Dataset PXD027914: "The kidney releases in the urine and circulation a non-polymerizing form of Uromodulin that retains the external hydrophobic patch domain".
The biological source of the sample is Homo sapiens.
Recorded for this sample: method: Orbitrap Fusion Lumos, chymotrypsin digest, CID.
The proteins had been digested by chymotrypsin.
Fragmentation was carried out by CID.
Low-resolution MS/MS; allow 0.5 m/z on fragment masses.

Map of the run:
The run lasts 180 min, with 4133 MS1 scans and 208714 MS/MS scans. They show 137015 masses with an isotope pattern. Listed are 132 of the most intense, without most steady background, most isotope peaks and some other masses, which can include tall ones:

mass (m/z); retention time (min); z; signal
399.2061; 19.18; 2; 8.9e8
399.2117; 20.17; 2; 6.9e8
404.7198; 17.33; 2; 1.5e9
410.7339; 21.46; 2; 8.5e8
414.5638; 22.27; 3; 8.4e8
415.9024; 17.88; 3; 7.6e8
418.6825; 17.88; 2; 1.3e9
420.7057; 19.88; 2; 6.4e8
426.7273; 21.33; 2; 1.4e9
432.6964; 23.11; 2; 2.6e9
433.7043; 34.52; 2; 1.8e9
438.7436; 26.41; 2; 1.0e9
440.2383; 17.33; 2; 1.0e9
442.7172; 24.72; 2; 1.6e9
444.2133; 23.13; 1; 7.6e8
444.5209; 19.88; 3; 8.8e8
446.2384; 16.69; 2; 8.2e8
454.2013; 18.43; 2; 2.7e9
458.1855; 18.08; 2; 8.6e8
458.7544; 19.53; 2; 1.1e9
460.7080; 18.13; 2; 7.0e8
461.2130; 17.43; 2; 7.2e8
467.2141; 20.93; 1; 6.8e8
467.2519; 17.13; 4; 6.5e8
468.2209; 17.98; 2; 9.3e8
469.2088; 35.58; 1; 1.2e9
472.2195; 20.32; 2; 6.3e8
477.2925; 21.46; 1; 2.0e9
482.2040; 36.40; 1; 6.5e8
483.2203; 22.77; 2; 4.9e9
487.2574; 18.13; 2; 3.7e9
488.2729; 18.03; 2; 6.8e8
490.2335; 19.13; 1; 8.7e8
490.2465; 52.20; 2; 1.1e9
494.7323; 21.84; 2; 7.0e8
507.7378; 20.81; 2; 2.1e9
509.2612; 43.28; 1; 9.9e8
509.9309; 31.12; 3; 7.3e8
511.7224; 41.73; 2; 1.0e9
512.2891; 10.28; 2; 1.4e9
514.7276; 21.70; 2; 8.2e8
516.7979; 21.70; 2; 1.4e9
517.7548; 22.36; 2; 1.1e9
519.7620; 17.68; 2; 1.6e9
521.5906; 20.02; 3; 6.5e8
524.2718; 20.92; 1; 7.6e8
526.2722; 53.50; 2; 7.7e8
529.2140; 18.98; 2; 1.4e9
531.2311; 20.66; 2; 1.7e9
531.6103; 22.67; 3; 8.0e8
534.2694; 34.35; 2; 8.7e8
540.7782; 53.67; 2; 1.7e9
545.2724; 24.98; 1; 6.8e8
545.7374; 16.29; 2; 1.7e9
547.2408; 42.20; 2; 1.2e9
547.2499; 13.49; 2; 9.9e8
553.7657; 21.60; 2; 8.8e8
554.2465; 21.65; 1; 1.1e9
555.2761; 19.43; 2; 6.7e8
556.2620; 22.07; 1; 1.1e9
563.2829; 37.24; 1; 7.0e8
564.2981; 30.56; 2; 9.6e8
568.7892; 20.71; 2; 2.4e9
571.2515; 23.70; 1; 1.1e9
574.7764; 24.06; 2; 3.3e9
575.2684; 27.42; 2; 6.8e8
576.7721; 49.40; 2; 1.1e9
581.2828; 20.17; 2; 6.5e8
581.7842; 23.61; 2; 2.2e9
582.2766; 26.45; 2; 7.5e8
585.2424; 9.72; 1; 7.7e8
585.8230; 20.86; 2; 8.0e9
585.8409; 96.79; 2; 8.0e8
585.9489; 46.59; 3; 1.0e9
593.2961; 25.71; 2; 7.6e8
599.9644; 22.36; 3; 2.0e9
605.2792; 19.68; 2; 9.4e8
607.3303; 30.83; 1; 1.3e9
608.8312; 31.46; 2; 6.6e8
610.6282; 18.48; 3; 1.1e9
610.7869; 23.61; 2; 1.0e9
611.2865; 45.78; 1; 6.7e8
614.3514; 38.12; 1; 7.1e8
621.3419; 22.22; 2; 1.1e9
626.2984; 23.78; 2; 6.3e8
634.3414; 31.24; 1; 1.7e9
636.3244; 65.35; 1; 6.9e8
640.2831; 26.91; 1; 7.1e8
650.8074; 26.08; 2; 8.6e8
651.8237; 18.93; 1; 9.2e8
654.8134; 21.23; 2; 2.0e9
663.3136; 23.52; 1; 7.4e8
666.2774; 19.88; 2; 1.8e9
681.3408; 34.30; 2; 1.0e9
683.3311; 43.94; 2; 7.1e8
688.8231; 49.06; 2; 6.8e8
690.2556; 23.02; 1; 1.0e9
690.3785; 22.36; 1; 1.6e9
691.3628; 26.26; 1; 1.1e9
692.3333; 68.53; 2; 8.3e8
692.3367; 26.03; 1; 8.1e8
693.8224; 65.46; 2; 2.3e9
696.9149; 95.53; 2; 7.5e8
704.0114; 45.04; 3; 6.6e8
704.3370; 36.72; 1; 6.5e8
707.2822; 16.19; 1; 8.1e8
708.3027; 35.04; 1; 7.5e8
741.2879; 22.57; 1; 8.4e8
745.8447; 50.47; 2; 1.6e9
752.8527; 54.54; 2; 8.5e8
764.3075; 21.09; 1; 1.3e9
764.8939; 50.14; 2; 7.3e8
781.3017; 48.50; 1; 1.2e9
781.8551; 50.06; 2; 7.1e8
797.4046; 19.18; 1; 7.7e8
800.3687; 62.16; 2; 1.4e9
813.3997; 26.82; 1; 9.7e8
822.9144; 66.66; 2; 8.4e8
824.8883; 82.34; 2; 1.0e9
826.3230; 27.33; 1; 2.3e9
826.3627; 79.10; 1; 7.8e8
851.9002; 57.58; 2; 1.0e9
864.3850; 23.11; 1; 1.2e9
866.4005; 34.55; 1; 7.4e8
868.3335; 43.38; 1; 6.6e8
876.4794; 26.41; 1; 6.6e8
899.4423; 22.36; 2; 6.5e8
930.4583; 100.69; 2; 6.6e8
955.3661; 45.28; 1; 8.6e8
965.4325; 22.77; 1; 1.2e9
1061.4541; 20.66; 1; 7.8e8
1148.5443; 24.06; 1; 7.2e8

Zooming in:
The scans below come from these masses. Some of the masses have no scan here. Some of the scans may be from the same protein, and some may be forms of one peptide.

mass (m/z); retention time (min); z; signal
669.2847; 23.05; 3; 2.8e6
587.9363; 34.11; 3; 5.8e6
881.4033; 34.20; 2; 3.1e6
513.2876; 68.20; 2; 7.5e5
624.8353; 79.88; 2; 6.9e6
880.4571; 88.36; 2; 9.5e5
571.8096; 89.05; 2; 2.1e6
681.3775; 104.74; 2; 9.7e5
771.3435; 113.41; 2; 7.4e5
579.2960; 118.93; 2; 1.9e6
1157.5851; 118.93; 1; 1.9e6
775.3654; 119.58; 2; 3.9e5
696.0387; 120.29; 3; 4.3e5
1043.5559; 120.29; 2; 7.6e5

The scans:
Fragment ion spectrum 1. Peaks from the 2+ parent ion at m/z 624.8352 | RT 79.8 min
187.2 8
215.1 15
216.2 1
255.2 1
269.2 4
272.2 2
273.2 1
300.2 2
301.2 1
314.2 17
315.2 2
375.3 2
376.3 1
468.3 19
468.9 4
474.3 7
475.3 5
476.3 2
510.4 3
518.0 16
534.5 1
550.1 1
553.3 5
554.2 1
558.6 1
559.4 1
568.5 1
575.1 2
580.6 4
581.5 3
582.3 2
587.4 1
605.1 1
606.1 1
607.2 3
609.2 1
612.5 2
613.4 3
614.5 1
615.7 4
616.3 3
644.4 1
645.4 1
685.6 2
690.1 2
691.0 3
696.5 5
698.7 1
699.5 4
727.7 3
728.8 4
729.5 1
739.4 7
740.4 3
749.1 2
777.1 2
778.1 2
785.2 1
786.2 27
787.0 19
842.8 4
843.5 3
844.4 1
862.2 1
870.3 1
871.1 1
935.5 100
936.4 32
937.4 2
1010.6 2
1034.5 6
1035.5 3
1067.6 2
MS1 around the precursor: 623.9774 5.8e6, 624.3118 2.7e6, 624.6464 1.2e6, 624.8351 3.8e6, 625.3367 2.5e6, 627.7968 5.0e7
Best match: TLVPVWGKEGY
Confidence: high, 99%
Competing matches: -
Source protein: Biotinidase (BTD, P43251)
Ion assignments: 187.2 is a2, 215.1 is b2, 314.2 is b3, 468.3 is y8++, 510.4 is b5, 518.0 is y9++, 553.3 is y5, 554.2 is y5 isotope, 696.5 is b6, 739.4 is y6, 740.4 is y6 isotope, 935.5 is y8, 936.4 is y8 isotope, 1034.5 is y9, 1035.5 is y9 isotope, 1067.6 is b10

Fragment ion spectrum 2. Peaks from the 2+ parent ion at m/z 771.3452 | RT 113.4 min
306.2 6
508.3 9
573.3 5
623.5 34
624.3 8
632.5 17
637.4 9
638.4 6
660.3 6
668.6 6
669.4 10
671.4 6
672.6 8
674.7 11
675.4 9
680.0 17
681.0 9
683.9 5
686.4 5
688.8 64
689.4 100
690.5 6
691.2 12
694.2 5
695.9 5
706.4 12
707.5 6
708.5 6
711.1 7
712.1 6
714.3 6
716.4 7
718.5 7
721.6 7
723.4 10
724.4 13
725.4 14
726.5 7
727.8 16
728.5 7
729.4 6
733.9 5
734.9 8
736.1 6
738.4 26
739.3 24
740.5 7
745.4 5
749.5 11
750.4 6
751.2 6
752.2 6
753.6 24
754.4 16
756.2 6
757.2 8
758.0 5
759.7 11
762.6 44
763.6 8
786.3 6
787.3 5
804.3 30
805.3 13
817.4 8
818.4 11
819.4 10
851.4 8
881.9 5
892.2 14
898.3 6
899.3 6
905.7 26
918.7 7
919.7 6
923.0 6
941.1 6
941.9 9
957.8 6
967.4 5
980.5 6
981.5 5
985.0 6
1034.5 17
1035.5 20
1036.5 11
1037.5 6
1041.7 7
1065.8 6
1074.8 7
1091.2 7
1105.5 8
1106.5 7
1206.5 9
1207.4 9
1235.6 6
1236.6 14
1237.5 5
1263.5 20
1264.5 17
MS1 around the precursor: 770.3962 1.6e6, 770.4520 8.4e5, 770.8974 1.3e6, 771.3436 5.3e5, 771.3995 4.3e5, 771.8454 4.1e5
Best match: DTC(cam)GQEITEATGIF
Confidence: high, 99%
Competing matches: -
Source protein: Biotinidase (BTD, P43251)
Ion assignments: 508.3 is y5, 637.4 is y6, 691.2 is b6, 738.4 is y7, 762.6 is parent-H2O++, 786.3 is b7-H2O, 804.3 is b7, 805.3 is b7 isotope, 851.4 is y8, 980.5 is y9, 1034.5 is b9, 1105.5 is b10, 1206.5 is b11, 1207.4 is b11 isotope, 1263.5 is b12, 1264.5 is b12 isotope

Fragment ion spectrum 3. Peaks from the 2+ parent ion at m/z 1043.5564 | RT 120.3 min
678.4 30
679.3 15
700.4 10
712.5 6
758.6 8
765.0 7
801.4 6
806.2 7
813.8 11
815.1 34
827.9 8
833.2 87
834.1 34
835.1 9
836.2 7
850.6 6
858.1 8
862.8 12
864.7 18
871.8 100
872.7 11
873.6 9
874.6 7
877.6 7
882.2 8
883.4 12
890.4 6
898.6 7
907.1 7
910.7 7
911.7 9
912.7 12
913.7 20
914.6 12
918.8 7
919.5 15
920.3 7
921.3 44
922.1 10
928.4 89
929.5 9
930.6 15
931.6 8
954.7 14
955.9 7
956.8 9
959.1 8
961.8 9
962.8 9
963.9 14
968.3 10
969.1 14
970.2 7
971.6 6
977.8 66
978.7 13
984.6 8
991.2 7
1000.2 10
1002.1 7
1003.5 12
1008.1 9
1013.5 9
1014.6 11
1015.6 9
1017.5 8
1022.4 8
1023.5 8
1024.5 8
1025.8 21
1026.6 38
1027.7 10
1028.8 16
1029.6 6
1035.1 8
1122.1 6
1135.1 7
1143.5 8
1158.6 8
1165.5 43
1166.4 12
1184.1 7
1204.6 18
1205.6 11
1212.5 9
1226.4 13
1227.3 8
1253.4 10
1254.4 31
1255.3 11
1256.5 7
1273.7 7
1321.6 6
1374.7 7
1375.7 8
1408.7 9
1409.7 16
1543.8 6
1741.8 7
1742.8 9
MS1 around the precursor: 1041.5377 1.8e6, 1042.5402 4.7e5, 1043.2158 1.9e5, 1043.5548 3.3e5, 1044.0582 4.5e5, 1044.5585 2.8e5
Best match: IITDGVITDLDETRQAIVN
Confidence: high, 99%
Competing matches: -
Source protein: Copine-3 (CPNE3, O75131)
Ion assignments: 700.4 is y6, 712.5 is b7, 801.4 is y7, 871.8 is b16++, 928.4 is b9, 929.5 is b9 isotope, 930.6 is y8, 931.6 is y8 isotope, 1023.5 is b10-H2O, 1158.6 is y10, 1273.7 is y11, 1374.7 is y12

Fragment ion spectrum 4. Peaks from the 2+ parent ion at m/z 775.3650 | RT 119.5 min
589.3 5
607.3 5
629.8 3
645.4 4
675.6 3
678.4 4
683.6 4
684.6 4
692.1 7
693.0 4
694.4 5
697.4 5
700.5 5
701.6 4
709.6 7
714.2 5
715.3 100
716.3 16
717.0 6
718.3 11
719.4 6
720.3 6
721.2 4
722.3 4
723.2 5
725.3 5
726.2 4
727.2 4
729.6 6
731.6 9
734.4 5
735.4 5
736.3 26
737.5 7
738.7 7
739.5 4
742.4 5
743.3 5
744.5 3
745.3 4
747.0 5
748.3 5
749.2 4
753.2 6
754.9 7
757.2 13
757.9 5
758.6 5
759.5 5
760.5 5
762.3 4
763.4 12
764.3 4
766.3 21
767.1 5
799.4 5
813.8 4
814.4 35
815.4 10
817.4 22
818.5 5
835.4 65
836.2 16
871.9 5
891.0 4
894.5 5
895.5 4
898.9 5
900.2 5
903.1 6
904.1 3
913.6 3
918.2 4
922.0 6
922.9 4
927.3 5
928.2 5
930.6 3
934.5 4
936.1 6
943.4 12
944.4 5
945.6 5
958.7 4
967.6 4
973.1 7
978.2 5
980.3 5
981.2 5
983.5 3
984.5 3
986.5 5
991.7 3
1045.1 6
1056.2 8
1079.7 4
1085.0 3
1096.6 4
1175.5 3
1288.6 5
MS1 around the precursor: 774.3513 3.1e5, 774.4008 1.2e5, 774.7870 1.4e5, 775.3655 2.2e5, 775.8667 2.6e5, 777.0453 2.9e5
Best match: TSGM(ox)TLEVPDQLGW
Confidence: fairly high, 90%
Competing matches: -
Source protein: Biotinidase (BTD, P43251)
Ion assignments: 589.3 is b6-H2O, 607.3 is b6, 697.4 is y6-H2O, 715.3 is y6, 716.3 is y6 isotope, 718.3 is b7-H2O, 719.4 is b7-H2O isotope, 736.3 is b7, 737.5 is b7 isotope, 766.3 is parent-H2O++, 814.4 is y7, 815.4 is y7 isotope, 817.4 is b8-H2O, 818.5 is b8-H2O isotope, 835.4 is b8, 836.2 is b8 isotope, 943.4 is y8, 944.4 is y8 isotope, 1175.5 is b11, 1288.6 is b12

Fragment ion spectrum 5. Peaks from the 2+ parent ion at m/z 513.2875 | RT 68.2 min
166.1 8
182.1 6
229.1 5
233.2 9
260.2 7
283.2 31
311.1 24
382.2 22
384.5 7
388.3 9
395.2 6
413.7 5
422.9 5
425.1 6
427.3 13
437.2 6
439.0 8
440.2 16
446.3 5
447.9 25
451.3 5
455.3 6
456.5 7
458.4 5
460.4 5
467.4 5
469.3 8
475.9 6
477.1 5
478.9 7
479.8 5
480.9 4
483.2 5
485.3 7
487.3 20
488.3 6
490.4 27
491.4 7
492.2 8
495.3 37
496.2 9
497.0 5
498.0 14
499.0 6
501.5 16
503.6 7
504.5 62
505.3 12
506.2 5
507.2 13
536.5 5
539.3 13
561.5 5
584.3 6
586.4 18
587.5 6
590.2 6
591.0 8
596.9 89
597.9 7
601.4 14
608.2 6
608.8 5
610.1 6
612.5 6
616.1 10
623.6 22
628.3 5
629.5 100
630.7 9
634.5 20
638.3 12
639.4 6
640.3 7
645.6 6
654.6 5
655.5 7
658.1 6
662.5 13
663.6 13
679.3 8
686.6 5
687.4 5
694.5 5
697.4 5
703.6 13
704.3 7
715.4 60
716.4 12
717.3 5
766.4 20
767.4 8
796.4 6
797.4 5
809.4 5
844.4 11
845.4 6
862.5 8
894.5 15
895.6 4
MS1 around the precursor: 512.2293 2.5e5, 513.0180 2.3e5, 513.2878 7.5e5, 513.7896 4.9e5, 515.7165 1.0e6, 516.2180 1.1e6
Best match: YFEVVQKL
Confidence: high, 99%
Competing matches: -
Source protein: Copine-3 (CPNE3, O75131)
Ion assignments: 260.2 is y2, 283.2 is a2, 311.1 is b2, 388.3 is y3, 440.2 is b3, 447.9 is b7++, 487.3 is y4, 488.3 is y4 isotope, 504.5 is parent-H2O++, 539.3 is b4, 586.4 is y5, 587.5 is y5 isotope, 638.3 is b5, 639.4 is b5 isotope, 697.4 is y6-H2O, 715.4 is y6, 716.4 is y6 isotope, 766.4 is b6, 767.4 is b6 isotope, 862.5 is y7, 894.5 is b7, 895.6 is b7 isotope

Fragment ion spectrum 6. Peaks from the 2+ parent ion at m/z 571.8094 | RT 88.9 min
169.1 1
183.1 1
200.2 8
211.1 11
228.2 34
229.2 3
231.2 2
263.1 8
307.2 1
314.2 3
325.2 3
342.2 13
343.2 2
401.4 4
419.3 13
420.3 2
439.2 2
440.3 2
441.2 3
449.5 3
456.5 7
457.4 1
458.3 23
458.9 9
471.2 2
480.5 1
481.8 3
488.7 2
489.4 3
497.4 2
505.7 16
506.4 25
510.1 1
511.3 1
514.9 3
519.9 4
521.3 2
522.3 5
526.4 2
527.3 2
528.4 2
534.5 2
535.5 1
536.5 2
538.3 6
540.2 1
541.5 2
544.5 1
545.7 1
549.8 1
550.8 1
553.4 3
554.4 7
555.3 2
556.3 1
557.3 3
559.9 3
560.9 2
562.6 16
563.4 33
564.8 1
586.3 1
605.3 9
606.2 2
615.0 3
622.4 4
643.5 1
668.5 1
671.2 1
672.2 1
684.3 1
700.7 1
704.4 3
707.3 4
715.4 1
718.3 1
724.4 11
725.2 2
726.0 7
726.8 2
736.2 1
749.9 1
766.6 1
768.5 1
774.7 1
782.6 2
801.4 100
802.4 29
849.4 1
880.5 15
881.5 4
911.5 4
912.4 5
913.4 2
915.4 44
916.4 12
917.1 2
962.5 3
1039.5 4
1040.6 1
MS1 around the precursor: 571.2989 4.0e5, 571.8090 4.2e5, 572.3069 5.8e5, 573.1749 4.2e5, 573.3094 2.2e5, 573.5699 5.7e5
Best match: NLNPVWRPF
Confidence: high, 99%
Competing matches: -
Source protein: Copine-3 (CPNE3, O75131)
Ion assignments: 200.2 is a2, 211.1 is b2-NH3, 228.2 is b2, 263.1 is y2, 314.2 is a3, 325.2 is b3-NH3, 342.2 is b3, 419.3 is y3, 420.3 is y3 isotope, 458.3 is y7++, 514.9 is y8++, 521.3 is b5-NH3, 538.3 is b5, 562.6 is parent-H2O++, 605.3 is y4, 606.2 is y4 isotope, 704.4 is y5, 707.3 is b6-NH3, 724.4 is b6, 725.2 is b6 isotope, 801.4 is y6, 802.4 is y6 isotope, 880.5 is b7, 881.5 is b7 isotope, 915.4 is y7, 916.4 is y7 isotope

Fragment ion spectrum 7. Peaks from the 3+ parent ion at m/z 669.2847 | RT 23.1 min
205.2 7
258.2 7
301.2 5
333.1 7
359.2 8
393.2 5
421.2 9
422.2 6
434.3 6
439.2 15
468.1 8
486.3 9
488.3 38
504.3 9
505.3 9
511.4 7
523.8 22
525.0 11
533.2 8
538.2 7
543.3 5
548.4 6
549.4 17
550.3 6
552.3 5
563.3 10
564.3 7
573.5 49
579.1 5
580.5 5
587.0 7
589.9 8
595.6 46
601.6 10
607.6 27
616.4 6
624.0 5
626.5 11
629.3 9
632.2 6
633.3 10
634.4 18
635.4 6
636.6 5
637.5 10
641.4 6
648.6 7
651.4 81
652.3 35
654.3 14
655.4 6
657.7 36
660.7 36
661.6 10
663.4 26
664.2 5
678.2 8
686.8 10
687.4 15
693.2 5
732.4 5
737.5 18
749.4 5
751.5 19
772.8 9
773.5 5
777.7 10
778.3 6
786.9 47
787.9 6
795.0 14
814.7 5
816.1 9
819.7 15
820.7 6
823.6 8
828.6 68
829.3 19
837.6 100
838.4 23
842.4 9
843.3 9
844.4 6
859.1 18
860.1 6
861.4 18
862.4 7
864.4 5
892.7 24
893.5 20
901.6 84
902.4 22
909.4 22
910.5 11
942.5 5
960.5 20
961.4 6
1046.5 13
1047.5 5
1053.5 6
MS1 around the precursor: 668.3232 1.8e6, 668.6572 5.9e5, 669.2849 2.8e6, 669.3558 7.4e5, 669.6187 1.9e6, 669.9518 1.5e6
Best match: C(cam)EKDAQEVHC(cam)DEATKW
Confidence: high, 99%
Competing matches: -
Source protein: Biotinidase (BTD, P43251)
Ion assignments: 205.2 is y1, 333.1 is y2, 434.3 is y3, 488.3 is y4-NH3, 523.8 is y8++, 533.2 is b4, 549.4 is b9++, 573.5 is y9++, 634.4 is y5, 635.4 is y5 isotope, 663.4 is parent-H2O+++, 686.8 is b11++, 737.5 is y12++, 749.4 is y6, 751.5 is b12++, 786.9 is b13++, 795.0 is y13++, 828.6 is b14-H2O++, 837.6 is b14++, 859.1 is y14++, 861.4 is b7, 862.4 is b7 isotope, 901.6 is b15++, 909.4 is y7, 910.5 is y7 isotope, 942.5 is b8-H2O, 960.5 is b8, 961.4 is b8 isotope, 1046.5 is y8, 1047.5 is y8 isotope

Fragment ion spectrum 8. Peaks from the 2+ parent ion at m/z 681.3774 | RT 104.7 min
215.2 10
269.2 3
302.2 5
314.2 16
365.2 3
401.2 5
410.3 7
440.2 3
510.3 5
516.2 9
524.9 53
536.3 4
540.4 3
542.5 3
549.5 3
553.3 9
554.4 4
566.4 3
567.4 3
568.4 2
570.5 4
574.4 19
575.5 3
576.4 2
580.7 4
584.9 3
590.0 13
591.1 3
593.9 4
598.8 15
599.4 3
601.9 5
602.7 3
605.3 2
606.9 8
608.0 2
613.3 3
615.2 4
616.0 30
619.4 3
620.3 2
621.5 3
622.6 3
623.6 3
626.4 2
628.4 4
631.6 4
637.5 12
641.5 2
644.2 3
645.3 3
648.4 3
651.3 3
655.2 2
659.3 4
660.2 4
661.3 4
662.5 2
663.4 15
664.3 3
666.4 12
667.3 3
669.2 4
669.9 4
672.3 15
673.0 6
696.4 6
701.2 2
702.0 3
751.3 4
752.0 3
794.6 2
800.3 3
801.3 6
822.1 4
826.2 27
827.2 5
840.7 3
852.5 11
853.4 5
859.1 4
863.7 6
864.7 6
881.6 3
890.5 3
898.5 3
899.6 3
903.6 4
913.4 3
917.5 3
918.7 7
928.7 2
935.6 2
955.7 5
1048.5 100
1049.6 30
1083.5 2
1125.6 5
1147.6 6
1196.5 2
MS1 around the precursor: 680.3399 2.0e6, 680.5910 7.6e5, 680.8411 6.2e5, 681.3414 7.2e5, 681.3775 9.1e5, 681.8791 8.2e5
Relative to scan 1, this peptide measures about 113.08 Da heavier. Recurring here: scan 1's b2, b3, b5 and b6. Moved by the same mass, divided by the ion's charge: that scan's y5 to 666.4 (y6 here), y6 to 852.5 (y7 here), y8 to 1048.5 (y9 here), y8++ to 524.9 (y9++ here), y9 to 1147.6 (y10 here).
Best match: TLVPVWGKEGYL
Confidence: high, 99%
Competing matches: -
Source protein: Biotinidase (BTD, P43251)
Ion assignments: 215.2 is b2, 314.2 is b3, 510.3 is b5, 524.9 is y9++, 574.4 is y10++, 616.0 is b11++, 648.4 is y6-H2O, 666.4 is y6, 667.3 is y6 isotope, 672.3 is parent-H2O++, 696.4 is b6, 852.5 is y7, 853.4 is y7 isotope, 881.6 is b8, 1048.5 is y9, 1049.6 is y9 isotope, 1147.6 is y10

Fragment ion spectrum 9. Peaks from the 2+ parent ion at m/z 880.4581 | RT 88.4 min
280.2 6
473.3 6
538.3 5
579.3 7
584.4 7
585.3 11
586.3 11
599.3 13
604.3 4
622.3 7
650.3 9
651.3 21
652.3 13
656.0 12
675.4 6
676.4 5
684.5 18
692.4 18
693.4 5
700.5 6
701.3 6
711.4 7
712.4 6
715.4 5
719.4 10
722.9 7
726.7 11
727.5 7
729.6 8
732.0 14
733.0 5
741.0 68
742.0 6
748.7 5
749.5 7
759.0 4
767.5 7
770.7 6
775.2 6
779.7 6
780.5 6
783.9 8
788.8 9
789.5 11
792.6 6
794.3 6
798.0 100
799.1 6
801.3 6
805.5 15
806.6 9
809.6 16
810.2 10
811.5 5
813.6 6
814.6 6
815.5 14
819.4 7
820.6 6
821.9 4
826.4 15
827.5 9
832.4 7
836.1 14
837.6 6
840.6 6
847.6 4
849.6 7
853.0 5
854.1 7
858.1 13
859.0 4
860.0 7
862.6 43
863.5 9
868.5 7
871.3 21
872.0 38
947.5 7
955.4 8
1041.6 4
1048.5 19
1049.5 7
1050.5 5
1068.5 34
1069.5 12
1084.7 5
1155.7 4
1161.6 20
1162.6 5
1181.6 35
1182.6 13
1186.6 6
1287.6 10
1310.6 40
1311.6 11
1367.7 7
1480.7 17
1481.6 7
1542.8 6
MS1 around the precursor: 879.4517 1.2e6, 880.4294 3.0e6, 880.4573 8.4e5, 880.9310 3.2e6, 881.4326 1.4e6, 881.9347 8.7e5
Relative to scan 3, this peptide measures about 326.20 Da lighter. Shifted by that mass: that scan's y8 to 604.3 (y5 here), y10 to 832.4 (y7 here), y11 to 947.5 (y8 here), y12 to 1048.5 (y9 here).
Best match: IITDGVITDLDETRQA
Confidence: high, 99%
Competing matches: -
Source protein: Copine-3 (CPNE3, O75131)
Ion assignments: 586.3 is y5-H2O, 599.3 is b6, 604.3 is y5, 650.3 is y12-H2O++, 684.5 is a7, 719.4 is y6, 767.5 is y14++, 813.6 is b8, 832.4 is y7, 836.1 is b15++, 871.3 is parent-H2O++, 947.5 is y8, 1041.6 is b10, 1048.5 is y9, 1049.5 is y9 isotope, 1161.6 is y10, 1162.6 is y10 isotope, 1542.8 is b14

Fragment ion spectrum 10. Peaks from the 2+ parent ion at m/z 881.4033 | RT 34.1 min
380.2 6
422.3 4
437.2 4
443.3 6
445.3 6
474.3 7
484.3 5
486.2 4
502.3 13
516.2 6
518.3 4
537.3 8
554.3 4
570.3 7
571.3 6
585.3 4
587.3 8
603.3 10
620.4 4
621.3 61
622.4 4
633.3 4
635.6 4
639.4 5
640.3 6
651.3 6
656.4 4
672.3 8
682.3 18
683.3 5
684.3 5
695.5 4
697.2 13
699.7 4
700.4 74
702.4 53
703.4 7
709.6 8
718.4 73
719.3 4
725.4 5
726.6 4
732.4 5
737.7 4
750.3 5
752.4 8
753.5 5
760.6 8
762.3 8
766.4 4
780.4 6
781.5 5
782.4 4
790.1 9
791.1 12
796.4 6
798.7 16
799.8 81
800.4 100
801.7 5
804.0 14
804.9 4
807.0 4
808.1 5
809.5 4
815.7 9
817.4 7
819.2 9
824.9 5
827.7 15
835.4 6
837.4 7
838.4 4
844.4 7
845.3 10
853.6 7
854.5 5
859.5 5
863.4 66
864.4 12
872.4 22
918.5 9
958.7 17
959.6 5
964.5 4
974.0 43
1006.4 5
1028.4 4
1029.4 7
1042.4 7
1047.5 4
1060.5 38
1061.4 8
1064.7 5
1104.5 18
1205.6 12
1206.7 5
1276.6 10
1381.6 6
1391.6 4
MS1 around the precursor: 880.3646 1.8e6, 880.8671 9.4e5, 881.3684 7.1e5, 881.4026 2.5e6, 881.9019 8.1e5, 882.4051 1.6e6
Best match: IGAEN(deam)ATGETDPSHSKF
Confidence: high, 98%
Competing matches: -
Source protein: Biotinidase (BTD, P43251)
Ion assignments: 486.2 is b5, 518.3 is y4, 587.3 is y5-H2O, 603.3 is y11++, 640.3 is b7-H2O, 702.4 is y6, 703.4 is y6 isotope, 817.4 is y7, 844.4 is b9, 872.4 is parent-H2O++, 918.5 is y8, 1029.4 is y9-H2O, 1042.4 is b11-H2O, 1047.5 is y9, 1060.5 is b11, 1061.4 is b11 isotope, 1104.5 is y10, 1205.6 is y11, 1206.7 is y11 isotope, 1276.6 is y12, 1381.6 is b14, 1391.6 is y13

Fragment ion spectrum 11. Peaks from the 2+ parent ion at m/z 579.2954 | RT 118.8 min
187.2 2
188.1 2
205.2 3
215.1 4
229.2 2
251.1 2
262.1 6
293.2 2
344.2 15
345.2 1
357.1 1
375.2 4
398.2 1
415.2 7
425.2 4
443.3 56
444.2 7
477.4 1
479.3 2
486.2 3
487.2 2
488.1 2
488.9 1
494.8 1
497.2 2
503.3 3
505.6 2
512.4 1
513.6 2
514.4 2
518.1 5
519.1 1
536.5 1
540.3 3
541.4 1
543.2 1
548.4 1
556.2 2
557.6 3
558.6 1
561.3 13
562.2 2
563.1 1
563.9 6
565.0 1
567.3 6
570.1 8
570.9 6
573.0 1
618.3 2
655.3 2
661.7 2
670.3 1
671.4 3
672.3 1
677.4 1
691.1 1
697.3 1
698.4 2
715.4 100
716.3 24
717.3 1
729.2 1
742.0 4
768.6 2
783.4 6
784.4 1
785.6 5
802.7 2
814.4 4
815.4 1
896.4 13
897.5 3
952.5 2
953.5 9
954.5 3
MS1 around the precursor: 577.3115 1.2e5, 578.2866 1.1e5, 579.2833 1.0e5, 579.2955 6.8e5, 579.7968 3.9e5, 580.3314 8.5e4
Against scan 4, the neutral mass is about 392.14 Da lighter. The peaks in common include scan 4's y6 and y7. Moved by the same mass: scan 4's b6 to 215.1 (b2 here), b7 to 344.2 (b3 here), b8 to 443.3 (b4 here), b11 to 783.4 (b7 here), b12 to 896.4 (b8 here).
Best match: TLEVPDQLGW
Confidence: high, 99%
Competing matches: -
Source protein: Biotinidase (BTD, P43251)
Ion assignments: 205.2 is y1, 215.1 is b2, 262.1 is y2, 344.2 is b3, 375.2 is y3, 415.2 is a4, 425.2 is b4-H2O, 443.3 is b4, 444.2 is b4 isotope, 486.2 is y4-NH3, 503.3 is y4, 540.3 is b5, 541.4 is b5 isotope, 570.1 is parent-H2O++, 618.3 is y5, 655.3 is b6, 698.4 is y6-NH3, 715.4 is y6, 716.3 is y6 isotope, 783.4 is b7, 784.4 is b7 isotope, 814.4 is y7, 815.4 is y7 isotope, 896.4 is b8, 897.5 is b8 isotope, 953.5 is b9, 954.5 is b9 isotope

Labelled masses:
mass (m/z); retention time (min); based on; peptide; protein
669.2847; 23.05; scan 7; C(cam)EKDAQEVHC(cam)DEATKW; BTD
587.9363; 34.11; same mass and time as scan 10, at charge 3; IGAEN(deam)ATGETDPSHSKF; BTD
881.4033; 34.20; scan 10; IGAEN(deam)ATGETDPSHSKF; BTD
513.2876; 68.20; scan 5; YFEVVQKL; CPNE3
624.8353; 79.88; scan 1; TLVPVWGKEGY; BTD
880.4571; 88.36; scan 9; IITDGVITDLDETRQA; CPNE3
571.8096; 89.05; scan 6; NLNPVWRPF; CPNE3
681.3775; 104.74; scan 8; TLVPVWGKEGYL; BTD
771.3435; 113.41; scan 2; DTC(cam)GQEITEATGIF; BTD
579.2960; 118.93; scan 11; TLEVPDQLGW; BTD
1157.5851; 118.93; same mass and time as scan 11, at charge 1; TLEVPDQLGW; BTD
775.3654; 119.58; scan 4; TSGM(ox)TLEVPDQLGW; BTD
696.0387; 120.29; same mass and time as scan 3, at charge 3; IITDGVITDLDETRQAIVN; CPNE3
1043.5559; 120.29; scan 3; IITDGVITDLDETRQAIVN; CPNE3

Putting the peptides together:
- Scans 1, 2, 4, 7, 8, 10 and 11: 7 peptides of Biotinidase (BTD, P43251). These scans cover residues 345-361, 371-386, 404-415, 469-482 and 501-514 of its 543 residues.
- Scans 3, 5, 6 and 9: 4 peptides of Copine-3 (CPNE3, O75131). These scans cover residues 68-75, 186-194 and 425-443 of its 537 residues.